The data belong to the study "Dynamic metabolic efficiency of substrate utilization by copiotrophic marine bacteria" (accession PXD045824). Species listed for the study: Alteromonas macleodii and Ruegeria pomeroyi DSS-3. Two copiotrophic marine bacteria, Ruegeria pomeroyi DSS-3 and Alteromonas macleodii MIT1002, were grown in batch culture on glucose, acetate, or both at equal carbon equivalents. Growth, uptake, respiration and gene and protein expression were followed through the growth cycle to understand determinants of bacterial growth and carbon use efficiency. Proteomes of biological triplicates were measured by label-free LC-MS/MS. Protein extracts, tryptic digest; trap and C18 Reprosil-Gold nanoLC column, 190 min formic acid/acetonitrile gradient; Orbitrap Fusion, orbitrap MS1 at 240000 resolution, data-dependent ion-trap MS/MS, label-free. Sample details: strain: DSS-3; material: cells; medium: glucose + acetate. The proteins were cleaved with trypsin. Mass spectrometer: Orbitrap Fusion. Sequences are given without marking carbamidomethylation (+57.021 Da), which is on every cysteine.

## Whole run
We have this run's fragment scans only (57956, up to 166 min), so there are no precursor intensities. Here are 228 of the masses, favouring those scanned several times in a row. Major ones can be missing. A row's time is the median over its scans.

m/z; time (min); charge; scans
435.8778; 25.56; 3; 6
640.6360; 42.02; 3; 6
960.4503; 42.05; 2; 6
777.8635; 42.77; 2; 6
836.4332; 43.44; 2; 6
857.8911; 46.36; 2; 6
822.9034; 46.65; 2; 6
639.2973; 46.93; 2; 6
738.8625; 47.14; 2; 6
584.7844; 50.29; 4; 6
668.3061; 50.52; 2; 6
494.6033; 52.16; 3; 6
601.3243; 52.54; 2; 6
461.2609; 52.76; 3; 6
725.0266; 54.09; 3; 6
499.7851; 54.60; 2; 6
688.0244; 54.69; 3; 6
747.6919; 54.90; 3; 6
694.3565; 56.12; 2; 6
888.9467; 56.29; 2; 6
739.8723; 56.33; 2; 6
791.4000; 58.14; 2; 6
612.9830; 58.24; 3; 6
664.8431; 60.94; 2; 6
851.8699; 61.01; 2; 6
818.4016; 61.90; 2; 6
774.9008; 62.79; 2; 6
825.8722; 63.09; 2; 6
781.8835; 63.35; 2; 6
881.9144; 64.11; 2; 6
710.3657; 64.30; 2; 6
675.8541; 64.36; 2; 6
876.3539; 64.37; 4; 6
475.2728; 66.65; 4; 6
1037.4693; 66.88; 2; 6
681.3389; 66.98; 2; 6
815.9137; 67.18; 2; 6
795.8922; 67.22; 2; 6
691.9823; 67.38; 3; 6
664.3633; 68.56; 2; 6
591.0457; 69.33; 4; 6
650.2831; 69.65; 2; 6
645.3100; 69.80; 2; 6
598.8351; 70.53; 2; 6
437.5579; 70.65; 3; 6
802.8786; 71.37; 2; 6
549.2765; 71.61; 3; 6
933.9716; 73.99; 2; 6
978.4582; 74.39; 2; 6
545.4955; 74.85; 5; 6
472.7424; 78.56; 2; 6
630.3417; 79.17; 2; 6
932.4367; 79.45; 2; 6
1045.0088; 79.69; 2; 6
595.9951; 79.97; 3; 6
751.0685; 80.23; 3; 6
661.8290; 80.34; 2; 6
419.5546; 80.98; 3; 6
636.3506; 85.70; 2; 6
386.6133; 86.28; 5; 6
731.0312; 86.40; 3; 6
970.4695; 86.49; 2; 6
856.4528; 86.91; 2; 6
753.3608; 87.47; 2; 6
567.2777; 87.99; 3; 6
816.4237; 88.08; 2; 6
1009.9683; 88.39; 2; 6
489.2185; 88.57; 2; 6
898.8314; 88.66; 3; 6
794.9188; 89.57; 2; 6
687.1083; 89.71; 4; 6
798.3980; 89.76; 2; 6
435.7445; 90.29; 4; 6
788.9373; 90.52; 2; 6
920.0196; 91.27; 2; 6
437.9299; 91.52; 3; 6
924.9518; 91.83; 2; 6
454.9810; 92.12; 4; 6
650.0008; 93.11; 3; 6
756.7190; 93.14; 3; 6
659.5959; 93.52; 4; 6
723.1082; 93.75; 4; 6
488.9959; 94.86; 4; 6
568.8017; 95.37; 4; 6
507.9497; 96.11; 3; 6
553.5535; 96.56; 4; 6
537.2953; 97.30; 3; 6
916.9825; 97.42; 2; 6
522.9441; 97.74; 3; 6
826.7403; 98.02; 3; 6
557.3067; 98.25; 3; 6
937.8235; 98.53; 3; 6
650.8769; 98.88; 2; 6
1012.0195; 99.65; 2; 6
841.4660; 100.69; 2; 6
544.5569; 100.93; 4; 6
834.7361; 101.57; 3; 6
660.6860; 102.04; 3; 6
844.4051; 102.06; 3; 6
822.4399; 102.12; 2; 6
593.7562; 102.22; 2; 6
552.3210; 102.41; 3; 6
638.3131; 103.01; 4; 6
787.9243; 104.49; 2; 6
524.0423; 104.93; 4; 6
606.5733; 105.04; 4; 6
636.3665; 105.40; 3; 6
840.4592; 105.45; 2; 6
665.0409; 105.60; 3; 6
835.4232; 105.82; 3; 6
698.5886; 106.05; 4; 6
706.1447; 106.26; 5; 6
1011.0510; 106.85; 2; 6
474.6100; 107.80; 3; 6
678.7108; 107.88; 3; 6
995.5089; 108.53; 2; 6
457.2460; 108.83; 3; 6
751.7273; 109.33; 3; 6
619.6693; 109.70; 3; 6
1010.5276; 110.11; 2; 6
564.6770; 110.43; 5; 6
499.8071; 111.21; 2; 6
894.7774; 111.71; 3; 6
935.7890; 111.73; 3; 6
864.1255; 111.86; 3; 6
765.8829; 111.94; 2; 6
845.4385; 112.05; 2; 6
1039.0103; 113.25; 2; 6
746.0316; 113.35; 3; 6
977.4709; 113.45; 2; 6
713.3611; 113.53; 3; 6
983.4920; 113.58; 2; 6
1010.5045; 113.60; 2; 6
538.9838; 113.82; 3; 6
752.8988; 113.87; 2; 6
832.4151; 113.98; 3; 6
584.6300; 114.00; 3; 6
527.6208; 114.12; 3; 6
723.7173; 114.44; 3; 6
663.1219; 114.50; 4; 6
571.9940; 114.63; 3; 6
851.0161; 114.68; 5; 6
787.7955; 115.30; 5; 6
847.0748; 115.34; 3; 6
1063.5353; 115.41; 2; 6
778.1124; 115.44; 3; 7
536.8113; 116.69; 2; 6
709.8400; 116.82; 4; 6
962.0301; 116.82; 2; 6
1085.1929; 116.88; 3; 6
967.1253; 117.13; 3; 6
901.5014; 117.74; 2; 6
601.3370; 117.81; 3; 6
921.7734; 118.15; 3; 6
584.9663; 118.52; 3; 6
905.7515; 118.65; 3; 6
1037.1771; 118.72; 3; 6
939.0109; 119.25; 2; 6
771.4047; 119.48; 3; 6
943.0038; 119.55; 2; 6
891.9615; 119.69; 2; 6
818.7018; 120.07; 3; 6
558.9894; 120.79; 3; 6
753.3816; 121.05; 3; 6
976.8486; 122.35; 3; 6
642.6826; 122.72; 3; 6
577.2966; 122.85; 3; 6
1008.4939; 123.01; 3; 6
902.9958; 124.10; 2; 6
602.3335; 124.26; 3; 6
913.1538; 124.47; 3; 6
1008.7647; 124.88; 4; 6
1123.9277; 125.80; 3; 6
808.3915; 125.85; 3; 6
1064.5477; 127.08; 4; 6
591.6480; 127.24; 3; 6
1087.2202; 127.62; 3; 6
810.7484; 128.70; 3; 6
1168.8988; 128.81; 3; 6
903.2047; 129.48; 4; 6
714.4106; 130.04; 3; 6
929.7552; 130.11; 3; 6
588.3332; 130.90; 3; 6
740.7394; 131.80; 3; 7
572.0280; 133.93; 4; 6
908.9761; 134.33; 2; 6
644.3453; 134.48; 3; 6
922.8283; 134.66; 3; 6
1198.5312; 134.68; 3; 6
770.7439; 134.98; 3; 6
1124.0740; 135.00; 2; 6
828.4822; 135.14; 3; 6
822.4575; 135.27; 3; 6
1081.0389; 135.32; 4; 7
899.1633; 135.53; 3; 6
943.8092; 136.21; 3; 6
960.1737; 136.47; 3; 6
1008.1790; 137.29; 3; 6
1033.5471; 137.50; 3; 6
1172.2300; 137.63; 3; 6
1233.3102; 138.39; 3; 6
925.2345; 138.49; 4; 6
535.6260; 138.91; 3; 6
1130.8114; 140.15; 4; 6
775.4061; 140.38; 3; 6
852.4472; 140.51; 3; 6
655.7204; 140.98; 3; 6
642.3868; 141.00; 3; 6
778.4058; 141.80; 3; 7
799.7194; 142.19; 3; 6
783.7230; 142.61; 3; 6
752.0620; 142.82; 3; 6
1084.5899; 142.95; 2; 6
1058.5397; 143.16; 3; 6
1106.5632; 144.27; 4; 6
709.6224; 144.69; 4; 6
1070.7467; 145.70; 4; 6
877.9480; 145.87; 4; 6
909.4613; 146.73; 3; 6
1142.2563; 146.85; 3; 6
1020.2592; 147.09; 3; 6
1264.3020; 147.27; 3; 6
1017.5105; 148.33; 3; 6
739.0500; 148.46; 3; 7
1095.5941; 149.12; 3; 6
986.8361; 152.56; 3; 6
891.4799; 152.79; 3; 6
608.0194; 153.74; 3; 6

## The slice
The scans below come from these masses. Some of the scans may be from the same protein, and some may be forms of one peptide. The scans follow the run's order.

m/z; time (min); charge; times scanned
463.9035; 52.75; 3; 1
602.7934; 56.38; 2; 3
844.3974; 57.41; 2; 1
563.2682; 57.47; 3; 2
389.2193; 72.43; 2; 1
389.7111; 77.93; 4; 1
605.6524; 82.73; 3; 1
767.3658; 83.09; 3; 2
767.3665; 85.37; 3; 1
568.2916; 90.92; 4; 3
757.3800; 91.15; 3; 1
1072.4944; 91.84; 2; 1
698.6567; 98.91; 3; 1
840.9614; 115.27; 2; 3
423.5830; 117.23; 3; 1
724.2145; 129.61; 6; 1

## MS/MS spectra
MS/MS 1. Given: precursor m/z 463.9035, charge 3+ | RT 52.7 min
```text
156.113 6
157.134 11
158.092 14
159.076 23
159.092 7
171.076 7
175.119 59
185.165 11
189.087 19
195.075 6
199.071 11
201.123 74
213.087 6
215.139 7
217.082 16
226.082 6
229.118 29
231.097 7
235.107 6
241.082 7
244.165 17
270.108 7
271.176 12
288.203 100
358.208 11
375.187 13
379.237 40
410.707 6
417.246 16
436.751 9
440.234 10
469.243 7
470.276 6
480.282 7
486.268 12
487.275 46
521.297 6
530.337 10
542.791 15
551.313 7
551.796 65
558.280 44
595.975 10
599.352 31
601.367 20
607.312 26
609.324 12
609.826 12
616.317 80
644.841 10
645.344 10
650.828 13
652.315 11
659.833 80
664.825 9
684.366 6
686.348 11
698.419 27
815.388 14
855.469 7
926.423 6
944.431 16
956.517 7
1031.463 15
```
Leading candidate: ASEETDRALELR
Confidence in the match: high
Source protein: RNA polymerase-binding transcription factor DksA (dksA, Q5LQH9)
Labelled peaks:
```text
156.113 6 ?
157.134 11 ?
158.092 14 y1-NH3
159.076 23 b2
159.092 7 ?
171.076 7 ?
175.119 59 y1
185.165 11 ?
189.087 19 int(SE-CO)
195.075 6 ?
199.071 11 int(SE-H2O)
201.123 74 ?
213.087 6 int(ET-H2O)
215.139 7 ?
217.082 16 int(SE)
226.082 6 ?
229.118 29 ?
231.097 7 int(ET)
235.107 6 ?
241.082 7 ?
244.165 17 ?
270.108 7 b3-H2O
271.176 12 y2-NH3
288.203 100 y2
358.208 11 ?
375.187 13 ?
379.237 40 y6 2+
410.707 6 ?
417.246 16 y3
436.751 9 y7 2+
440.234 10 ?
469.243 7 ?
470.276 6 ?
480.282 7 ?
486.268 12 ?
487.275 46 y8 2+
521.297 6 ?
530.337 10 ?
542.791 15 y9-H2O 2+
551.313 7 ?
551.796 65 y9 2+
558.280 44 ?
595.975 10 ?
599.352 31 ?
601.367 20 y5
607.312 26 y10-H2O 2+
609.324 12 ?
609.826 12 ?
616.317 80 y10 2+
644.841 10 ?
645.344 10 ?
650.828 13 y11-H2O 2+
652.315 11 ?
659.833 80 y11 2+
664.825 9 ?
684.366 6 ?
686.348 11 ?
698.419 27 ?
815.388 14 ?
855.469 7 y7-NH3
926.423 6 ?
944.431 16 ?
956.517 7 y8-NH3
1031.463 15 ?
```

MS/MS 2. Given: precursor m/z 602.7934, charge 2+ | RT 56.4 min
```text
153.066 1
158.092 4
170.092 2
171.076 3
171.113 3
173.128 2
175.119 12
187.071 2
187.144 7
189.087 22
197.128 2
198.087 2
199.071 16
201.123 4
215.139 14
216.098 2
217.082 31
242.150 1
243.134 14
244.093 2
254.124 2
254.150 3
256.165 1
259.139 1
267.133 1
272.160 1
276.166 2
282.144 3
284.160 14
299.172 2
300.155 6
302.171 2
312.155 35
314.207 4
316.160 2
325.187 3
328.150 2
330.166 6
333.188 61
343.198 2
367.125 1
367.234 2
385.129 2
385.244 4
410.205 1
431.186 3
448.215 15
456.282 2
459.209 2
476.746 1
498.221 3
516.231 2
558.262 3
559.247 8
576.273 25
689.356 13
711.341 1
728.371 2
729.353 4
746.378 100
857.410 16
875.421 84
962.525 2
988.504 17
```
Leading candidate: DTIEGLQDGTR
Confidence in the match: high
Source protein: RNA polymerase-binding transcription factor DksA (dksA, Q5LQH9)
Labelled peaks:
```text
153.066 1 ?
158.092 4 y1-NH3
170.092 2 ?
171.076 3 ?
171.113 3 int(GL)
173.128 2 ?
175.119 12 y1
187.071 2 int(EG)
187.144 7 int(TI-CO)
189.087 22 a2
197.128 2 int(TI-H2O)
198.087 2 ?
199.071 16 b2-H2O
201.123 4 ?
215.139 14 int(TI)
216.098 2 int(QD-CO)
217.082 31 b2
242.150 1 int(LQ)
243.134 14 int(IE)
244.093 2 int(QD)
254.124 2 ?
254.150 3 ?
256.165 1 ?
259.139 1 y2-NH3
267.133 1 ?
272.160 1 ?
276.166 2 y2
282.144 3 int(IEG-H2O)
284.160 14 ?
299.172 2 int(GLQ)
300.155 6 int(IEG)
302.171 2 a3
312.155 35 b3-H2O
314.207 4 ?
316.160 2 y3-NH3
325.187 3 ?
328.150 2 ?
330.166 6 b3
333.188 61 y3
343.198 2 ?
367.125 1 ?
367.234 2 ?
385.129 2 ?
385.244 4 ?
410.205 1 ?
431.186 3 y4-NH3
448.215 15 y4
456.282 2 ?
459.209 2 b4
476.746 1 ?
498.221 3 b5-H2O
516.231 2 b5
558.262 3 y5-H2O
559.247 8 y5-NH3
576.273 25 y5
689.356 13 y6
711.341 1 ?
728.371 2 y7-H2O
729.353 4 y7-NH3
746.378 100 y7
857.410 16 y8-H2O
875.421 84 y8
962.525 2 ?
988.504 17 y9
```

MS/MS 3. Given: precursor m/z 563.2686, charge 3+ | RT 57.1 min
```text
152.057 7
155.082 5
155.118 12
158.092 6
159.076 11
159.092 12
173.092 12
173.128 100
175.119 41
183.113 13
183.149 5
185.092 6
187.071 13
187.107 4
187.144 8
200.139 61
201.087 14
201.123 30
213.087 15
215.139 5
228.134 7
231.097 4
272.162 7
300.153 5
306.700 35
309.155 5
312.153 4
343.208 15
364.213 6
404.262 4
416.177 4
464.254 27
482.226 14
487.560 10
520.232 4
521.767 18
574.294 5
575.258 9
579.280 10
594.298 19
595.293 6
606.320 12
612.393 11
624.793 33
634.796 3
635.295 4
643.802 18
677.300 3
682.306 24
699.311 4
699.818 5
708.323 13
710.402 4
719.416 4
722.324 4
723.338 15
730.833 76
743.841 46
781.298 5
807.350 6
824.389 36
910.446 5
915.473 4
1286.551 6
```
Leading candidate: NIPDVADRASEETDR
Confidence in the match: high
Source protein: RNA polymerase-binding transcription factor DksA (dksA, Q5LQH9)
Labelled peaks:
```text
152.057 7 ?
155.082 5 ?
155.118 12 ?
158.092 6 y1-NH3
159.076 11 ?
159.092 12 ?
173.092 12 ?
173.128 100 ?
175.119 41 y1
183.113 13 ?
183.149 5 ?
185.092 6 ?
187.071 13 ?
187.107 4 ?
187.144 8 ?
200.139 61 a2
201.087 14 ?
201.123 30 ?
213.087 15 ?
215.139 5 ?
228.134 7 b2
231.097 4 ?
272.162 7 ?
300.153 5 ?
306.700 35 ?
309.155 5 ?
312.153 4 int(PDV)
343.208 15 ?
364.213 6 ?
404.262 4 ?
416.177 4 ?
464.254 27 ?
482.226 14 y8 2+
487.560 10 y13 3+
520.232 4 y4
521.767 18 ?
574.294 5 ?
575.258 9 y10 2+
579.280 10 ?
594.298 19 ?
595.293 6 ?
606.320 12 ?
612.393 11 ?
624.793 33 y11 2+
634.796 3 ?
635.295 4 ?
643.802 18 ?
677.300 3 ?
682.306 24 y12 2+
699.311 4 ?
699.818 5 ?
708.323 13 b7-NH3
710.402 4 ?
719.416 4 ?
722.324 4 y13-NH3 2+
723.338 15 ?
730.833 76 y13 2+
743.841 46 ?
781.298 5 ?
807.350 6 y7
824.389 36 ?
910.446 5 ?
915.473 4 ?
1286.551 6 ?
```

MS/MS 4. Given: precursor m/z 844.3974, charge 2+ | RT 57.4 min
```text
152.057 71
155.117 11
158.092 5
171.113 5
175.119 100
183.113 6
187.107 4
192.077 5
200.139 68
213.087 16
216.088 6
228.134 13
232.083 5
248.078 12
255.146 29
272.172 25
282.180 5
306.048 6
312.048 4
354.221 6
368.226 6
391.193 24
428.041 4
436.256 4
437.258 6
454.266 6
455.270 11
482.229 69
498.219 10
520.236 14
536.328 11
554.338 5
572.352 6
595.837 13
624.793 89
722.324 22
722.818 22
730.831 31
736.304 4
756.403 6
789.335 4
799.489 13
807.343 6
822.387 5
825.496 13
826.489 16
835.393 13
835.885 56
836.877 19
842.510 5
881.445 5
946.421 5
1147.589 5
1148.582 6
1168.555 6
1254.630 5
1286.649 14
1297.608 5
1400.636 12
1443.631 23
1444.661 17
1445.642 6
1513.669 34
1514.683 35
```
The same neutral mass as scan 3, in a different charge state and at about the same time. Recurring here: that scan's b2, y1, y4, y7, y8 2+, y11 2+ and y13 2+.
Leading candidate: NIPDVADRASEETDR
Confidence in the match: high
Source protein: RNA polymerase-binding transcription factor DksA (dksA, Q5LQH9)
Labelled peaks:
```text
152.057 71 ?
155.117 11 ?
158.092 5 y1-NH3
171.113 5 int(VA)
175.119 100 y1
183.113 6 ?
187.107 4 ?
192.077 5 ?
200.139 68 a2
213.087 16 int(PD)
216.088 6 ?
228.134 13 b2
232.083 5 ?
248.078 12 ?
255.146 29 ?
272.172 25 ?
282.180 5 ?
306.048 6 ?
312.048 4 ?
354.221 6 ?
368.226 6 ?
391.193 24 y3
428.041 4 ?
436.256 4 ?
437.258 6 ?
454.266 6 ?
455.270 11 ?
482.229 69 y8 2+
498.219 10 int(PDVAD)
520.236 14 y4
536.328 11 ?
554.338 5 ?
572.352 6 ?
595.837 13 ?
624.793 89 y11 2+
722.324 22 y13-NH3 2+
722.818 22 ?
730.831 31 y13 2+
736.304 4 y6
756.403 6 ?
789.335 4 y7-H2O
799.489 13 ?
807.343 6 y7
822.387 5 ?
825.496 13 ?
826.489 16 ?
835.393 13 p-H2O 2+
835.885 56 p-NH3 2+
836.877 19 ?
842.510 5 ?
881.445 5 b8
946.421 5 y8-NH3
1147.589 5 ?
1148.582 6 ?
1168.555 6 b11
1254.630 5 ?
1286.649 14 ?
1297.608 5 b12
1400.636 12 ?
1443.631 23 y13-NH3
1444.661 17 ?
1445.642 6 ?
1513.669 34 b14
1514.683 35 b14 isotope
```

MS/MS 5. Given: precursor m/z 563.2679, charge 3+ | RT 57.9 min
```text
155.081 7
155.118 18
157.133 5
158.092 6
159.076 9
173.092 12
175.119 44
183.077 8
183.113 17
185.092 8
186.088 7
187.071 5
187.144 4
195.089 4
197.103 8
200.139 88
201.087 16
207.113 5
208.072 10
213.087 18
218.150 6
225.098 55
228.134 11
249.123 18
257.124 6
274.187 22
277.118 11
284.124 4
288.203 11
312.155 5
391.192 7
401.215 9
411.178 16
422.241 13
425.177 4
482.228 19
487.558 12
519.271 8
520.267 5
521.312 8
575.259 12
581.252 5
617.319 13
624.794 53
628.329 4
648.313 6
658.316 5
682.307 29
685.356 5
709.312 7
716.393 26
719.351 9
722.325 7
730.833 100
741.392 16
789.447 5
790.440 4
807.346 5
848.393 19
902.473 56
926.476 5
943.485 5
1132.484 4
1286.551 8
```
The same neutral mass as scan 4, at another charge and at about the same time. Shared peaks include that scan's b2, y1, y3, y7, y8 2+, y11 2+ and y13 2+.
Leading candidate: NIPDVADRASEETDR
Confidence in the match: high
Source protein: RNA polymerase-binding transcription factor DksA (dksA, Q5LQH9)
Labelled peaks:
```text
155.081 7 ?
155.118 18 ?
157.133 5 ?
158.092 6 y1-NH3
159.076 9 int(AS)
173.092 12 ?
175.119 44 y1
183.077 8 ?
183.113 17 ?
185.092 8 int(PD-CO)
186.088 7 ?
187.071 5 int(AD)
187.144 4 ?
195.089 4 ?
197.103 8 ?
200.139 88 a2
201.087 16 ?
207.113 5 ?
208.072 10 ?
213.087 18 int(PD)
218.150 6 ?
225.098 55 ?
228.134 11 b2
249.123 18 ?
257.124 6 ?
274.187 22 ?
277.118 11 ?
284.124 4 ?
288.203 11 ?
312.155 5 int(PDV)
391.192 7 y3
401.215 9 ?
411.178 16 ?
422.241 13 ?
425.177 4 ?
482.228 19 y8 2+
487.558 12 y13 3+
519.271 8 ?
520.267 5 ?
521.312 8 ?
575.259 12 y10 2+
581.252 5 ?
617.319 13 ?
624.794 53 y11 2+
628.329 4 ?
648.313 6 ?
658.316 5 ?
682.307 29 y12 2+
685.356 5 ?
709.312 7 ?
716.393 26 ?
719.351 9 ?
722.325 7 y13-NH3 2+
730.833 100 y13 2+
741.392 16 ?
789.447 5 ?
790.440 4 ?
807.346 5 y7
848.393 19 ?
902.473 56 ?
926.476 5 ?
943.485 5 ?
1132.484 4 y10-NH3
1286.551 8 ?
```
Further peaks fit a co-eluting peptide: EAGQGYVGFAK [z=2] - b2 201.087, y2 218.150, y4 422.241, y5 521.312, y7 741.392, y9 926.476

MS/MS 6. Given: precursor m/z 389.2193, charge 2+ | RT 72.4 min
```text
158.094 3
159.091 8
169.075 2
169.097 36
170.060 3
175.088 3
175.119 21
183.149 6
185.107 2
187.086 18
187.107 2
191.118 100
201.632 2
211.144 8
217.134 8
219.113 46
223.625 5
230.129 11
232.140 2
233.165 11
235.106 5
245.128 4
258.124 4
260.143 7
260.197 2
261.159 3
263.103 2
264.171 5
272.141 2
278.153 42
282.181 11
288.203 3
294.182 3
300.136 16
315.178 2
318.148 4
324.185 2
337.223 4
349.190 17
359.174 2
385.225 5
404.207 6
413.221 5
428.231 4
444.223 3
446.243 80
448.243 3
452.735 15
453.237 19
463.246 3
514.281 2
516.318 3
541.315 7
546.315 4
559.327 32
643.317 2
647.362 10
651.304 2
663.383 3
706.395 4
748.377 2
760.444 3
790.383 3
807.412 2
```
Leading candidate: AFLPAMK
Confidence in the match: high
Source protein: Oxidoreductase, short chain dehydrogenase/reductase family (SPO1445, Q5LTG9)
Labelled peaks:
```text
158.094 3 ?
159.091 8 ?
169.075 2 ?
169.097 36 int(PA)
170.060 3 ?
175.088 3 ?
175.119 21 ?
183.149 6 int(LP-CO)
185.107 2 ?
187.086 18 ?
187.107 2 ?
191.118 100 a2
201.632 2 ?
211.144 8 int(LP)
217.134 8 ?
219.113 46 b2
223.625 5 y4 2+
230.129 11 ?
232.140 2 ?
233.165 11 int(FL-CO)
235.106 5 ?
245.128 4 ?
258.124 4 ?
260.143 7 y2-H2O
260.197 2 ?
261.159 3 int(FL)
263.103 2 ?
264.171 5 ?
272.141 2 ?
278.153 42 y2
282.181 11 int(LPA)
288.203 3 ?
294.182 3 ?
300.136 16 int(PAM)
315.178 2 ?
318.148 4 ?
324.185 2 ?
337.223 4 ?
349.190 17 y3
359.174 2 ?
385.225 5 ?
404.207 6 ?
413.221 5 int(LPAM)
428.231 4 y4-H2O
444.223 3 ?
446.243 80 y4
448.243 3 ?
452.735 15 ?
453.237 19 ?
463.246 3 ?
514.281 2 ?
516.318 3 ?
541.315 7 ?
546.315 4 ?
559.327 32 y5
643.317 2 ?
647.362 10 ?
651.304 2 ?
663.383 3 ?
706.395 4 y6
748.377 2 ?
760.444 3 ?
790.383 3 ?
807.412 2 ?
```

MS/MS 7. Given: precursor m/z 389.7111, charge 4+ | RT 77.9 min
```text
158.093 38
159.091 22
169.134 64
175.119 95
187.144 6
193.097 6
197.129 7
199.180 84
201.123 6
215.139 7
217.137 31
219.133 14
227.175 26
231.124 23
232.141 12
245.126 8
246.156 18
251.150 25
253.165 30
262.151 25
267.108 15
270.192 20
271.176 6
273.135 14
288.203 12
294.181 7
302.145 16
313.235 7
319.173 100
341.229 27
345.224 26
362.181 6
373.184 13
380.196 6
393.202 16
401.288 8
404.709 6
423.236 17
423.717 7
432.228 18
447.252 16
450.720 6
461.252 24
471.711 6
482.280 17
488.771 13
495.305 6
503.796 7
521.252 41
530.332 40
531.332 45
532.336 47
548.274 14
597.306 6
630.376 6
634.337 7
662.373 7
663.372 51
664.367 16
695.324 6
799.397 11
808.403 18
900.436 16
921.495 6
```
Leading candidate: LINWKHELMAGSR at M+1
Confidence in the match: high
Source protein: RNA polymerase-binding transcription factor DksA (dksA, Q5LQH9)
Labelled peaks:
```text
158.093 38 y1-NH3
159.091 22 W immonium
169.134 64 ?
175.119 95 y1
187.144 6 ?
193.097 6 ?
197.129 7 ?
199.180 84 a2
201.123 6 ?
215.139 7 ?
217.137 31 ?
219.133 14 ?
227.175 26 b2
231.124 23 ?
232.141 12 ?
245.126 8 y2-NH3
246.156 18 ?
251.150 25 ?
253.165 30 ?
262.151 25 y2
267.108 15 ?
270.192 20 ?
271.176 6 ?
273.135 14 ?
288.203 12 ?
294.181 7 ?
302.145 16 y3-NH3
313.235 7 ?
319.173 100 y3
341.229 27 ?
345.224 26 ?
362.181 6 ?
373.184 13 y4-NH3
380.196 6 ?
393.202 16 ?
401.288 8 ?
404.709 6 ?
423.236 17 ?
423.717 7 ?
432.228 18 ?
447.252 16 ?
450.720 6 y8 2+
461.252 24 b7 2+
471.711 6 ?
482.280 17 ?
488.771 13 ?
495.305 6 ?
503.796 7 ?
521.252 41 y5
530.332 40 ?
531.332 45 ?
532.336 47 ?
548.274 14 ?
597.306 6 ?
630.376 6 ?
634.337 7 y6
662.373 7 ?
663.372 51 ?
664.367 16 ?
695.324 6 ?
799.397 11 ?
808.403 18 ?
900.436 16 y8
921.495 6 b7
```

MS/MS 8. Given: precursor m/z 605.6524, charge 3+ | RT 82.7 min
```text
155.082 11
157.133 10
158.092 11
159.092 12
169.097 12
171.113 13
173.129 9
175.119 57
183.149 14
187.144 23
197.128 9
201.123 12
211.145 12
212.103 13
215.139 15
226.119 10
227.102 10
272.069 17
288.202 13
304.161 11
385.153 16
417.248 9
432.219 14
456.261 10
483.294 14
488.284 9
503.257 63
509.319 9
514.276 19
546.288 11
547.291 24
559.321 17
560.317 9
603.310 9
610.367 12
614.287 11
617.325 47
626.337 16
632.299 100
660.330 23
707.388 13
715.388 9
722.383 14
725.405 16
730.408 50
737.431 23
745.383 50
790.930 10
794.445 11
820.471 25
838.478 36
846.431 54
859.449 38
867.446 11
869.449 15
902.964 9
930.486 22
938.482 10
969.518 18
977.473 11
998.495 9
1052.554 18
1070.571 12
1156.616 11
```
Leading candidate: LDARPIATMTLEAQER
Confidence in the match: high
Source protein: RNA polymerase-binding transcription factor DksA (dksA, Q5LQH9)
Labelled peaks:
```text
155.082 11 ?
157.133 10 ?
158.092 11 y1-NH3
159.092 12 ?
169.097 12 ?
171.113 13 ?
173.129 9 ?
175.119 57 y1
183.149 14 int(PI-CO)
187.144 23 int(TL-CO)
197.128 9 int(TL-H2O)
201.123 12 a2
211.145 12 int(PI)
212.103 13 ?
215.139 15 int(TL)
226.119 10 ?
227.102 10 ?
272.069 17 ?
288.202 13 ?
304.161 11 y2
385.153 16 ?
417.248 9 ?
432.219 14 y3
456.261 10 b4
483.294 14 ?
488.284 9 ?
503.257 63 y4
509.319 9 ?
514.276 19 ?
546.288 11 ?
547.291 24 ?
559.321 17 ?
560.317 9 ?
603.310 9 ?
610.367 12 ?
614.287 11 y5-H2O
617.325 47 ?
626.337 16 ?
632.299 100 y5
660.330 23 ?
707.388 13 ?
715.388 9 ?
722.383 14 ?
725.405 16 ?
730.408 50 ?
737.431 23 b7
745.383 50 y6
790.930 10 ?
794.445 11 ?
820.471 25 b8-H2O
838.478 36 b8
846.431 54 y7
859.449 38 ?
867.446 11 ?
869.449 15 ?
902.964 9 ?
930.486 22 ?
938.482 10 ?
969.518 18 b9
977.473 11 y8
998.495 9 ?
1052.554 18 b10-H2O
1070.571 12 b10
1156.616 11 ?
```
Further peaks fit a co-eluting peptide: NPEFYAALER [z=2] - b2 212.103, y3 417.248, y4 488.284, y5 559.321, y6 722.383, y7 869.449, y8 998.495

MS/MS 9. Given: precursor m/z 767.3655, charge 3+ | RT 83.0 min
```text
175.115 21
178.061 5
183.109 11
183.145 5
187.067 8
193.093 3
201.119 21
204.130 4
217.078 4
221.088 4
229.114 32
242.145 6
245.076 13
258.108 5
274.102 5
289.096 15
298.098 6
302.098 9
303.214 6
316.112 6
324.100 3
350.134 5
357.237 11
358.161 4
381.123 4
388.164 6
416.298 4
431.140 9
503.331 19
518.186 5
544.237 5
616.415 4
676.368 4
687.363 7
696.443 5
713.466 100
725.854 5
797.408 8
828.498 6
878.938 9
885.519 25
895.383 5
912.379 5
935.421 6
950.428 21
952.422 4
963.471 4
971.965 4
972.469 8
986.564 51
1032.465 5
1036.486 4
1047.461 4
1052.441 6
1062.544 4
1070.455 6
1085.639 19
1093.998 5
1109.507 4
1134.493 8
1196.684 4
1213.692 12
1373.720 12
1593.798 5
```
Leading candidate: IDEGEYGYCQVTGDPISLKR
Confidence in the match: high
Source protein: RNA polymerase-binding transcription factor DksA (dksA, Q5LQH9)
Labelled peaks:
```text
175.115 21 ?
178.061 5 ?
183.109 11 ?
183.145 5 ?
187.067 8 ?
193.093 3 ?
201.119 21 ?
204.130 4 ?
217.078 4 ?
221.088 4 ?
229.114 32 ?
242.145 6 ?
245.076 13 int(DE)
258.108 5 ?
274.102 5 int(TGD)
289.096 15 int(CQ)
298.098 6 ?
302.098 9 int(DEG)
303.214 6 y2
316.112 6 int(EGE)
324.100 3 int(YC)
350.134 5 int(GEY)
357.237 11 y6 2+
358.161 4 b3
381.123 4 int(GYC)
388.164 6 int(CQV)
416.298 4 y3
431.140 9 int(DEGE)
503.331 19 y4
518.186 5 ?
544.237 5 ?
616.415 4 y5
676.368 4 ?
687.363 7 y12 2+
696.443 5 y6-NH3
713.466 100 y6
725.854 5 ?
797.408 8 y14 2+
828.498 6 y7
878.938 9 y15 2+
885.519 25 y8
895.383 5 ?
912.379 5 ?
935.421 6 ?
950.428 21 ?
952.422 4 ?
963.471 4 ?
971.965 4 y17 2+
972.469 8 y17 2+ isotope
986.564 51 y9
1032.465 5 ?
1036.486 4 y18 2+
1047.461 4 ?
1052.441 6 ?
1062.544 4 ?
1070.455 6 ?
1085.639 19 y10
1093.998 5 y19 2+
1109.507 4 ?
1134.493 8 ?
1196.684 4 ?
1213.692 12 y11
1373.720 12 y12
1593.798 5 y14
```

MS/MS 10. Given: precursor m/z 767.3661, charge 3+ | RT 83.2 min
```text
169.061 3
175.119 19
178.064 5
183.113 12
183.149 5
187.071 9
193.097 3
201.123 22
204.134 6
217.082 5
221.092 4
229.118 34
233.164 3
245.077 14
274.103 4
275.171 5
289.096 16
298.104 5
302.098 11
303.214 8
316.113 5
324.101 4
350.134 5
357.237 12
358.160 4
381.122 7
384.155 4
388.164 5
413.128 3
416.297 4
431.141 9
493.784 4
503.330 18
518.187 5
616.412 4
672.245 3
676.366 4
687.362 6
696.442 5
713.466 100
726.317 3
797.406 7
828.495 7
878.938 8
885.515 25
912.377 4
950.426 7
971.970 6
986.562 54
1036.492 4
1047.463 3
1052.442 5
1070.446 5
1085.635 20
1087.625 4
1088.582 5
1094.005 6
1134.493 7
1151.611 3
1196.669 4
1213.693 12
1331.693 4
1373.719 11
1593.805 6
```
Same precursor as scan 9 and at about the same time. Recurring here: scan 9's y12, y12 2+, y14, y14 2+, y15 2+, y17 2+, y18 2+ and y19 2+.
Leading candidate: IDEGEYGYCQVTGDPISLKR
Confidence in the match: high
Source protein: RNA polymerase-binding transcription factor DksA (dksA, Q5LQH9)
Labelled peaks:
```text
169.061 3 int(EG-H2O)
175.119 19 y1
178.064 5 ?
183.113 12 ?
183.149 5 ?
187.071 9 int(EG)
193.097 3 int(YG-CO)
201.123 22 a2
204.134 6 ?
217.082 5 int(DE-CO)
221.092 4 int(YG)
229.118 34 b2
233.164 3 ?
245.077 14 int(DE)
274.103 4 int(TGD)
275.171 5 ?
289.096 16 int(CQ)
298.104 5 int(EGE-H2O)
302.098 11 int(DEG)
303.214 8 y2
316.113 5 int(EGE)
324.101 4 int(YC)
350.134 5 int(GEY)
357.237 12 y6 2+
358.160 4 b3
381.122 7 int(GYC)
384.155 4 int(YGY)
388.164 5 int(CQV)
413.128 3 ?
416.297 4 y3
431.141 9 int(DEGE)
493.784 4 y9 2+
503.330 18 y4
518.187 5 ?
616.412 4 y5
672.245 3 ?
676.366 4 ?
687.362 6 y12 2+
696.442 5 y6-NH3
713.466 100 y6
726.317 3 ?
797.406 7 y14 2+
828.495 7 y7
878.938 8 y15 2+
885.515 25 y8
912.377 4 ?
950.426 7 ?
971.970 6 y17 2+
986.562 54 y9
1036.492 4 y18 2+
1047.463 3 ?
1052.442 5 ?
1070.446 5 ?
1085.635 20 y10
1087.625 4 ?
1088.582 5 ?
1094.005 6 y19 2+
1134.493 7 ?
1151.611 3 ?
1196.669 4 y11-NH3
1213.693 12 y11
1331.693 4 ?
1373.719 11 y12
1593.805 6 y14
```

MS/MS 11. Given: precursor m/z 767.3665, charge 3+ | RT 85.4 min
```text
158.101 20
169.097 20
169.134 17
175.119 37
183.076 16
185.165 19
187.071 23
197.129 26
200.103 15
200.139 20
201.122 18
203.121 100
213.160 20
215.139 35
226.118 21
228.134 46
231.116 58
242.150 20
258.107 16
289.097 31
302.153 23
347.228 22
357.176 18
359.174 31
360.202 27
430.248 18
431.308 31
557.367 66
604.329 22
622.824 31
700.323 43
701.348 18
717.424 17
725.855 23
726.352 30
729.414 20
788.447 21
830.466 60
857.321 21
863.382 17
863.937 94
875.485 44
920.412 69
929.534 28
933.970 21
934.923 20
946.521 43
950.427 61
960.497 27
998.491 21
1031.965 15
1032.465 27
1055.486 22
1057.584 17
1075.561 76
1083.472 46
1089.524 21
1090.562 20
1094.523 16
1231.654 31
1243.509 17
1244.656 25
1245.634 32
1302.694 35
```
Leading candidate: RIDEGEYGYCQVTGDPISLK
Confidence in the match: high
Source protein: RNA polymerase-binding transcription factor DksA (dksA, Q5LQH9)
Labelled peaks:
```text
158.101 20 ?
169.097 20 ?
169.134 17 ?
175.119 37 ?
183.076 16 ?
185.165 19 ?
187.071 23 ?
197.129 26 ?
200.103 15 ?
200.139 20 ?
201.122 18 ?
203.121 100 ?
213.160 20 ?
215.139 35 ?
226.118 21 ?
228.134 46 ?
231.116 58 ?
242.150 20 ?
258.107 16 ?
289.097 31 ?
302.153 23 ?
347.228 22 y3
357.176 18 ?
359.174 31 ?
360.202 27 ?
430.248 18 ?
431.308 31 ?
557.367 66 y5
604.329 22 ?
622.824 31 ?
700.323 43 b6
701.348 18 ?
717.424 17 ?
725.855 23 ?
726.352 30 ?
729.414 20 y7
788.447 21 ?
830.466 60 y8
857.321 21 ?
863.382 17 b7
863.937 94 ?
875.485 44 ?
920.412 69 b8
929.534 28 y9
933.970 21 ?
934.923 20 ?
946.521 43 ?
950.427 61 ?
960.497 27 ?
998.491 21 ?
1031.965 15 ?
1032.465 27 ?
1055.486 22 a9
1057.584 17 y10
1075.561 76 ?
1083.472 46 b9
1089.524 21 ?
1090.562 20 ?
1094.523 16 ?
1231.654 31 ?
1243.509 17 b10
1244.656 25 ?
1245.634 32 ?
1302.694 35 ?
```
Further peaks fit a co-eluting peptide: MVAGVEASALNETLK [z=2] - b2 231.116, b3 302.153, b4 359.174, y5 604.329, y7 788.447, y8 875.485, y9 946.521, y10 1075.561, y12 1231.654, y13 1302.694

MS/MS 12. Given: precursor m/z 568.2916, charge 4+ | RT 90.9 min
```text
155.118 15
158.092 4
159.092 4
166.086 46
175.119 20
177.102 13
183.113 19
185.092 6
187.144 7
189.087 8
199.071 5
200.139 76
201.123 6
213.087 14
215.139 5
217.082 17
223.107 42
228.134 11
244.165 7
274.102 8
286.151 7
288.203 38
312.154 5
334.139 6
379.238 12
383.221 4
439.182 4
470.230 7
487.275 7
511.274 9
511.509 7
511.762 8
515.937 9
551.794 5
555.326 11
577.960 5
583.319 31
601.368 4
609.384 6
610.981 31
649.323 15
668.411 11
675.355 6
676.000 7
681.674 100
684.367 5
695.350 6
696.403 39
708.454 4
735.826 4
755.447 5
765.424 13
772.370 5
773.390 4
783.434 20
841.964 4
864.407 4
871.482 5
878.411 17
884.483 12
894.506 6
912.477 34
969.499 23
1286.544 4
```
Compared with scan 3, this peptide measures about 582.35 Da heavier. Recurring here: that scan's b2 and y1. Moved by the same mass, divided by the ion's charge: scan 3's y13 3+ to 681.674 (y18 3+ here).
Leading candidate: NIPDVADRASEETDRALELR
Confidence in the match: high
Source protein: RNA polymerase-binding transcription factor DksA (dksA, Q5LQH9)
Labelled peaks:
```text
155.118 15 ?
158.092 4 y1-NH3
159.092 4 ?
166.086 46 ?
175.119 20 y1
177.102 13 ?
183.113 19 ?
185.092 6 ?
187.144 7 ?
189.087 8 ?
199.071 5 ?
200.139 76 a2
201.123 6 ?
213.087 14 ?
215.139 5 ?
217.082 17 ?
223.107 42 ?
228.134 11 b2
244.165 7 ?
274.102 8 ?
286.151 7 ?
288.203 38 y2
312.154 5 int(PDV)
334.139 6 ?
379.238 12 y6 2+
383.221 4 ?
439.182 4 ?
470.230 7 ?
487.275 7 y8 2+
511.274 9 ?
511.509 7 y18 4+
511.762 8 y18 4+ isotope
515.937 9 y13 3+
551.794 5 y9 2+
555.326 11 ?
577.960 5 y15 3+
583.319 31 ?
601.368 4 y5
609.384 6 ?
610.981 31 y16 3+
649.323 15 y17 3+
668.411 11 ?
675.355 6 ?
676.000 7 ?
681.674 100 y18 3+
684.367 5 ?
695.350 6 y12 2+
696.403 39 ?
708.454 4 ?
735.826 4 ?
755.447 5 ?
765.424 13 ?
772.370 5 ?
773.390 4 ?
783.434 20 ?
841.964 4 ?
864.407 4 ?
871.482 5 ?
878.411 17 ?
884.483 12 ?
894.506 6 ?
912.477 34 ?
969.499 23 ?
1286.544 4 ?
```

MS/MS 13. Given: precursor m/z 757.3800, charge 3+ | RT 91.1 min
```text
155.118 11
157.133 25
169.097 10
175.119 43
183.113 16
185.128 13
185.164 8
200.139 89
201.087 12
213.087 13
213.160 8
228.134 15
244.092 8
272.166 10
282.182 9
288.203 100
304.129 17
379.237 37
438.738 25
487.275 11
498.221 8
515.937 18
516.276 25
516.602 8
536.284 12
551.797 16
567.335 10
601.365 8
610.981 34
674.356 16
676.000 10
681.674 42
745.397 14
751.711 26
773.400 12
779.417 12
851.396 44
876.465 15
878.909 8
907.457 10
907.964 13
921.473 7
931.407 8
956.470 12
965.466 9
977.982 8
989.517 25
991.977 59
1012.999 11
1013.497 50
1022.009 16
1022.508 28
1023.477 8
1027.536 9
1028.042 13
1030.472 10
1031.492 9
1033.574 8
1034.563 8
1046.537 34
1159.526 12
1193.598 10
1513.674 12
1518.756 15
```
The same neutral mass as scan 12, in a different charge state and at about the same time. Recurring here: scan 12's b2, y1, y2, y5, y6 2+, y8 2+, y9 2+ and y18 3+.
Leading candidate: NIPDVADRASEETDRALELR
Confidence in the match: fairly high
Source protein: RNA polymerase-binding transcription factor DksA (dksA, Q5LQH9)
Labelled peaks:
```text
155.118 11 ?
157.133 25 int(AL-CO)
169.097 10 ?
175.119 43 y1
183.113 16 ?
185.128 13 int(AL)
185.164 8 ?
200.139 89 a2
201.087 12 ?
213.087 13 int(PD)
213.160 8 ?
228.134 15 b2
244.092 8 ?
272.166 10 ?
282.182 9 ?
288.203 100 y2
304.129 17 ?
379.237 37 y6 2+
438.738 25 ?
487.275 11 y8 2+
498.221 8 int(PDVAD)
515.937 18 ?
516.276 25 ?
516.602 8 ?
536.284 12 ?
551.797 16 y9 2+
567.335 10 ?
601.365 8 y5
610.981 34 ?
674.356 16 ?
676.000 10 ?
681.674 42 y18 3+
745.397 14 ?
751.711 26 p-NH3 3+
773.400 12 y13 2+
779.417 12 ?
851.396 44 ?
876.465 15 ?
878.909 8 ?
907.457 10 y16-NH3 2+
907.964 13 y16-NH3 2+ isotope
921.473 7 ?
931.407 8 ?
956.470 12 ?
965.466 9 ?
977.982 8 ?
989.517 25 ?
991.977 59 b18 2+
1012.999 11 y18-H2O 2+
1013.497 50 y18-NH3 2+
1022.009 16 y18 2+
1022.508 28 y18 2+ isotope
1023.477 8 ?
1027.536 9 ?
1028.042 13 ?
1030.472 10 ?
1031.492 9 ?
1033.574 8 ?
1034.563 8 ?
1046.537 34 ?
1159.526 12 ?
1193.598 10 ?
1513.674 12 b14
1518.756 15 ?
```

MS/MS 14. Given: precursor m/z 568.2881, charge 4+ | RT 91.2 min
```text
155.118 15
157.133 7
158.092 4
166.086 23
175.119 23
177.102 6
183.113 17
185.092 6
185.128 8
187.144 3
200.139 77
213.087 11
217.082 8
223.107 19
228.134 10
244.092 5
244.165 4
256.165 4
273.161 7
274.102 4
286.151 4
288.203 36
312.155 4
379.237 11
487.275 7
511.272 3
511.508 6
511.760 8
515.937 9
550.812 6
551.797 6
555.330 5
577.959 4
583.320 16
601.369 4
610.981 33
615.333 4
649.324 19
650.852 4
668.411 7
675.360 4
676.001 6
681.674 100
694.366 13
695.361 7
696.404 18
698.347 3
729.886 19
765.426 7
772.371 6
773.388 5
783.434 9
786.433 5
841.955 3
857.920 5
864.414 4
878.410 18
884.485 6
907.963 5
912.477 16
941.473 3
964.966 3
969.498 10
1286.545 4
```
The same neutral mass as scan 13, at another charge and at about the same time. Recurring here: that scan's b2, y1, y2, y5, y6 2+, y8 2+, y9 2+ and y18 3+.
Leading candidate: NIPDVADRASEETDRALELR
Confidence in the match: high
Source protein: RNA polymerase-binding transcription factor DksA (dksA, Q5LQH9)
Labelled peaks:
```text
155.118 15 ?
157.133 7 int(AL-CO)
158.092 4 y1-NH3
166.086 23 ?
175.119 23 y1
177.102 6 ?
183.113 17 ?
185.092 6 int(PD-CO)
185.128 8 int(AL)
187.144 3 ?
200.139 77 a2
213.087 11 int(PD)
217.082 8 int(SE)
223.107 19 ?
228.134 10 b2
244.092 5 ?
244.165 4 ?
256.165 4 ?
273.161 7 ?
274.102 4 ?
286.151 4 ?
288.203 36 y2
312.155 4 int(PDV)
379.237 11 y6 2+
487.275 7 y8 2+
511.272 3 ?
511.508 6 y18 4+
511.760 8 y18 4+ isotope
515.937 9 y13 3+
550.812 6 ?
551.797 6 y9 2+
555.330 5 ?
577.959 4 y15 3+
583.320 16 ?
601.369 4 y5
610.981 33 y16 3+
615.333 4 ?
649.324 19 y17 3+
650.852 4 ?
668.411 7 ?
675.360 4 ?
676.001 6 ?
681.674 100 y18 3+
694.366 13 ?
695.361 7 ?
696.404 18 ?
698.347 3 ?
729.886 19 ?
765.426 7 ?
772.371 6 ?
773.388 5 ?
783.434 9 ?
786.433 5 ?
841.955 3 ?
857.920 5 y15-NH3 2+
864.414 4 b8-NH3
878.410 18 ?
884.485 6 ?
907.963 5 ?
912.477 16 ?
941.473 3 ?
964.966 3 y17-NH3 2+
969.498 10 ?
1286.545 4 ?
```

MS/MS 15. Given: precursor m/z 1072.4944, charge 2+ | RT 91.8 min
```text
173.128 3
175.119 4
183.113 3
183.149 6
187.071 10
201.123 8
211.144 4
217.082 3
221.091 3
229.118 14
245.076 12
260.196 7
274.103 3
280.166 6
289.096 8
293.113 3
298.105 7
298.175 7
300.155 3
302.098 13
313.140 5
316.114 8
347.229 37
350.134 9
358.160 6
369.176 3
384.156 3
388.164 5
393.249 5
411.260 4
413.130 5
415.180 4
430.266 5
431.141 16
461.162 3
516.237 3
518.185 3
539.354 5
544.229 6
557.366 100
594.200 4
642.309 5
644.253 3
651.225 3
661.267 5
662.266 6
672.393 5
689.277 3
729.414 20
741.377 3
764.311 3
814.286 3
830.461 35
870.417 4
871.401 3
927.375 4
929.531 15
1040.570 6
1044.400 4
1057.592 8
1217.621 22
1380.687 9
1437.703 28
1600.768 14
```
Relative to scan 9, this peptide measures about 156.10 Da lighter. Recurring here: that scan's b3. Shifted by that mass: scan 9's y3 to 260.196 (y2 here), y4 to 347.229 (y3 here), y6 to 557.366 (y5 here), y7 to 672.393 (y6 here), y8 to 729.414 (y7 here).
Leading candidate: IDEGEYGYCQVTGDPISLK
Confidence in the match: high
Source protein: RNA polymerase-binding transcription factor DksA (dksA, Q5LQH9)
Labelled peaks:
```text
173.128 3 ?
175.119 4 ?
183.113 3 ?
183.149 6 int(PI-CO)
187.071 10 int(EG)
201.123 8 a2
211.144 4 int(PI)
217.082 3 int(DE-CO)
221.091 3 int(YG)
229.118 14 b2
245.076 12 int(DE)
260.196 7 y2
274.103 3 int(TGD)
280.166 6 int(PIS-H2O)
289.096 8 int(CQ)
293.113 3 int(EY)
298.105 7 int(EGE-H2O)
298.175 7 int(PIS)
300.155 3 ?
302.098 13 int(DEG)
313.140 5 ?
316.114 8 int(EGE)
347.229 37 y3
350.134 9 int(GEY)
358.160 6 b3
369.176 3 ?
384.156 3 int(YGY)
388.164 5 int(CQV)
393.249 5 ?
411.260 4 int(PISL)
413.130 5 ?
415.180 4 b4
430.266 5 ?
431.141 16 int(DEGE)
461.162 3 ?
516.237 3 ?
518.185 3 ?
539.354 5 y5-H2O
544.229 6 b5
557.366 100 y5
594.200 4 ?
642.309 5 ?
644.253 3 ?
651.225 3 ?
661.267 5 ?
662.266 6 ?
672.393 5 y6
689.277 3 b6-H2O
729.414 20 y7
741.377 3 ?
764.311 3 b7
814.286 3 ?
830.461 35 y8
870.417 4 ?
871.401 3 ?
927.375 4 b8
929.531 15 y9
1040.570 6 y10-NH3
1044.400 4 ?
1057.592 8 y10
1217.621 22 y11
1380.687 9 y12
1437.703 28 y13
1600.768 14 y14
```

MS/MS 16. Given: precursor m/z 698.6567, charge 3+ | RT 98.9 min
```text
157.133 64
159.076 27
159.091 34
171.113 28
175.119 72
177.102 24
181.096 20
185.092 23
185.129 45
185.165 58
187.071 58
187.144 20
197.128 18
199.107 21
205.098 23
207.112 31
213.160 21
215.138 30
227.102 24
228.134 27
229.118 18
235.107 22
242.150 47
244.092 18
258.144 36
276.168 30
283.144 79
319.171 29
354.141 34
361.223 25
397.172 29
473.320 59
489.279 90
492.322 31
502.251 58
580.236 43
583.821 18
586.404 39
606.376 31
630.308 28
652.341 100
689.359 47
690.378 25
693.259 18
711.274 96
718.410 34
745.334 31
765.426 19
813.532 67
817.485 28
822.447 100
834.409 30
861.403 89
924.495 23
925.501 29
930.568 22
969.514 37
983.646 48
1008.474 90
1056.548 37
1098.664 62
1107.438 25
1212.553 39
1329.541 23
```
Leading candidate: HTDPEMPTESFGLYGLSGR
Confidence in the match: high
Source protein: Membrane protein, putative (SPO0123, Q5LWS7)
Labelled peaks:
```text
157.133 64 ?
159.076 27 ?
159.091 34 ?
171.113 28 ?
175.119 72 y1
177.102 24 ?
181.096 20 ?
185.092 23 ?
185.129 45 ?
185.165 58 ?
187.071 58 ?
187.144 20 ?
197.128 18 ?
199.107 21 ?
205.098 23 ?
207.112 31 ?
213.160 21 ?
215.138 30 ?
227.102 24 ?
228.134 27 ?
229.118 18 ?
235.107 22 ?
242.150 47 ?
244.092 18 ?
258.144 36 int(GLS)
276.168 30 ?
283.144 79 ?
319.171 29 y3
354.141 34 b3
361.223 25 ?
397.172 29 ?
473.320 59 ?
489.279 90 y5
492.322 31 ?
502.251 58 ?
580.236 43 b5
583.821 18 ?
586.404 39 ?
606.376 31 ?
630.308 28 ?
652.341 100 y6
689.359 47 ?
690.378 25 ?
693.259 18 b6-H2O
711.274 96 b6
718.410 34 ?
745.334 31 ?
765.426 19 y7
813.532 67 ?
817.485 28 ?
822.447 100 y8
834.409 30 ?
861.403 89 ?
924.495 23 ?
925.501 29 ?
930.568 22 ?
969.514 37 y9
983.646 48 ?
1008.474 90 ?
1056.548 37 y10
1098.664 62 ?
1107.438 25 b10-H2O
1212.553 39 ?
1329.541 23 b12
```

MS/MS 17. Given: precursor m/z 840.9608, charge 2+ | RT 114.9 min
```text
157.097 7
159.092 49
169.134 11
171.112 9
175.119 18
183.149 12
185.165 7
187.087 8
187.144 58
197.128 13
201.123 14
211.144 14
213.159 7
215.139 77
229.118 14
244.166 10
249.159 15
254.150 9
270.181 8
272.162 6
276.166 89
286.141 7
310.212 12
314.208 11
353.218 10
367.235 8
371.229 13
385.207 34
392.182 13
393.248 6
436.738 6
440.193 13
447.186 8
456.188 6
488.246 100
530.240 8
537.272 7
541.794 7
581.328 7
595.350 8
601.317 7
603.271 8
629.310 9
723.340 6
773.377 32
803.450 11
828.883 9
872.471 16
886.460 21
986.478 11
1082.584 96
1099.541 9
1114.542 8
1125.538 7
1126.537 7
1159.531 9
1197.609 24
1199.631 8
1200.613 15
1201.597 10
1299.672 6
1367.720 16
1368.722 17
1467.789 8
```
Leading candidate: TLVGLDPVLGLDPDTR
Confidence in the match: high
Source protein: Membrane protein, putative (SPO0123, Q5LWS7)
Labelled peaks:
```text
157.097 7 int(VG)
159.092 49 ?
169.134 11 ?
171.112 9 int(GL)
175.119 18 y1
183.149 12 ?
185.165 7 int(LV-CO)
187.087 8 ?
187.144 58 a2
197.128 13 b2-H2O
201.123 14 int(LD-CO)
211.144 14 ?
213.159 7 int(LV)
215.139 77 b2
229.118 14 int(LD)
244.166 10 ?
249.159 15 ?
254.150 9 ?
270.181 8 int(LVG)
272.162 6 ?
276.166 89 y2
286.141 7 int(GLD)
310.212 12 int(PVL)
314.208 11 b3
353.218 10 b4-H2O
367.235 8 int(PVLG)
371.229 13 b4
385.207 34 int(VGLD)
392.182 13 ?
393.248 6 ?
436.738 6 ?
440.193 13 ?
447.186 8 ?
456.188 6 ?
488.246 100 y4
530.240 8 ?
537.272 7 ?
541.794 7 y10 2+
581.328 7 b6-H2O
595.350 8 ?
601.317 7 ?
603.271 8 y5
629.310 9 ?
723.340 6 ?
773.377 32 y7
803.450 11 ?
828.883 9 ?
872.471 16 ?
886.460 21 y8
986.478 11 ?
1082.584 96 y10
1099.541 9 ?
1114.542 8 ?
1125.538 7 ?
1126.537 7 ?
1159.531 9 ?
1197.609 24 y11
1199.631 8 ?
1200.613 15 ?
1201.597 10 ?
1299.672 6 ?
1367.720 16 y13
1368.722 17 y13 isotope
1467.789 8 ?
```

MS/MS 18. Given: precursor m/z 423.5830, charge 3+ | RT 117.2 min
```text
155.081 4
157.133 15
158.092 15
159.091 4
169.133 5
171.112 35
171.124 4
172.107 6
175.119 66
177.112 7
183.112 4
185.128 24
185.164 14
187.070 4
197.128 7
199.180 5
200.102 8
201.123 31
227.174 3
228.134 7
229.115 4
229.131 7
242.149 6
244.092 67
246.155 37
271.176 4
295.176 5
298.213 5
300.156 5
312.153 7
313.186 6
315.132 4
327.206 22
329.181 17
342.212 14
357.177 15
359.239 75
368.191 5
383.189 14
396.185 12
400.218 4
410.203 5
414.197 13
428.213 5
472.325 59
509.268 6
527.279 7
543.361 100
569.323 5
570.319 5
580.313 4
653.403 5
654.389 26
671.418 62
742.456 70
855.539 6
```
Leading candidate: GIGADLAQALLAR
Confidence in the match: high
Source protein: Oxidoreductase, short chain dehydrogenase/reductase family (SPO1445, Q5LTG9)
Labelled peaks:
```text
155.081 4 ?
157.133 15 int(LA-CO)
158.092 15 y1-NH3
159.091 4 ?
169.133 5 ?
171.112 35 b2
171.124 4 ?
172.107 6 int(AQ-CO)
175.119 66 y1
177.112 7 ?
183.112 4 ?
185.128 24 int(LA)
185.164 14 ?
187.070 4 int(AD)
197.128 7 ?
199.180 5 int(LL-CO)
200.102 8 int(AQ)
201.123 31 ?
227.174 3 int(LL)
228.134 7 b3
229.115 4 ?
229.131 7 y2-NH3
242.149 6 int(IGA)
244.092 67 int(GAD)
246.155 37 y2
271.176 4 ?
295.176 5 ?
298.213 5 int(ALL)
300.156 5 int(ADL)
312.153 7 ?
313.186 6 int(LAQ)
315.132 4 ?
327.206 22 ?
329.181 17 ?
342.212 14 y3-NH3
357.177 15 int(IGAD)
359.239 75 y3
368.191 5 ?
383.189 14 ?
396.185 12 b5-H2O
400.218 4 ?
410.203 5 ?
414.197 13 b5
428.213 5 int(DLAQ)
472.325 59 y4
509.268 6 b6-H2O
527.279 7 b6
543.361 100 y5
569.323 5 ?
570.319 5 ?
580.313 4 b7-H2O
653.403 5 ?
654.389 26 y6-NH3
671.418 62 y6
742.456 70 y7
855.539 6 y8
```

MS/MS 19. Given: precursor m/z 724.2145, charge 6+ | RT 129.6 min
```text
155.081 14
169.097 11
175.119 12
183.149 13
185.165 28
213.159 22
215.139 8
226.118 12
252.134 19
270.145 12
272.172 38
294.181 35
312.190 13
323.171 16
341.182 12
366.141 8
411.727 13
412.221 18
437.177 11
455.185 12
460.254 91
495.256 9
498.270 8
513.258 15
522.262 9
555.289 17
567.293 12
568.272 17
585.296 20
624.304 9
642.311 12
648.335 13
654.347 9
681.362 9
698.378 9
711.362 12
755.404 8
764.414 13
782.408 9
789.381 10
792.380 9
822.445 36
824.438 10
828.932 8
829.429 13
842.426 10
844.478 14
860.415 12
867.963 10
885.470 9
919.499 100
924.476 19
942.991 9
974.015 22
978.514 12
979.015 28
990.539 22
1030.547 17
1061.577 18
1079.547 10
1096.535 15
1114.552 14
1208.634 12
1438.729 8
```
Leading candidate: none found

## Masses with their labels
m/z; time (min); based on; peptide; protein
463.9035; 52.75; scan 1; ASEETDRALELR; dksA
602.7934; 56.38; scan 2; DTIEGLQDGTR; dksA
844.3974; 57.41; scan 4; NIPDVADRASEETDR; dksA
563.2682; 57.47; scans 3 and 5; NIPDVADRASEETDR; dksA
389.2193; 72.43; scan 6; AFLPAMK; Oxidoreductase, short chain dehydrogenase/reductase family (Q5LTG9)
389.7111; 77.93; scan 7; LINWKHELMAGSR at M+1; dksA
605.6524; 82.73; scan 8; LDARPIATMTLEAQER; dksA
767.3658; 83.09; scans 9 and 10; IDEGEYGYCQVTGDPISLKR; dksA
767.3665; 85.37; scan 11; RIDEGEYGYCQVTGDPISLK; dksA
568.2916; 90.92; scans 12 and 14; NIPDVADRASEETDRALELR; dksA
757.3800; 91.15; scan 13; NIPDVADRASEETDRALELR; dksA
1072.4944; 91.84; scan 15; IDEGEYGYCQVTGDPISLK; dksA
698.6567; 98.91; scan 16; HTDPEMPTESFGLYGLSGR; Membrane protein, putative (Q5LWS7)
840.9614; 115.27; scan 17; TLVGLDPVLGLDPDTR; Membrane protein, putative (Q5LWS7)
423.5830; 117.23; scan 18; GIGADLAQALLAR; Oxidoreductase, short chain dehydrogenase/reductase family (Q5LTG9)
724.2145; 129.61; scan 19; unknown; -

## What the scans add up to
- Scans 1, 2, 3, 4, 5, 7, 8, 9, 10, 11, 12, 13, 14 and 15: 9 peptides of RNA polymerase-binding transcription factor DksA (dksA, Q5LQH9). These scans cover residues 50-93 and 111-147 of its 158 residues.
- Scans 6 and 18: 2 peptides of Oxidoreductase, short chain dehydrogenase/reductase family (SPO1445, Q5LTG9). These scans cover residues 13-25 and 110-116 of its 240 residues.
- Scans 16 and 17: 2 peptides of Membrane protein, putative (SPO0123, Q5LWS7). These scans cover residues 186-201 and 388-406 of its 454 residues.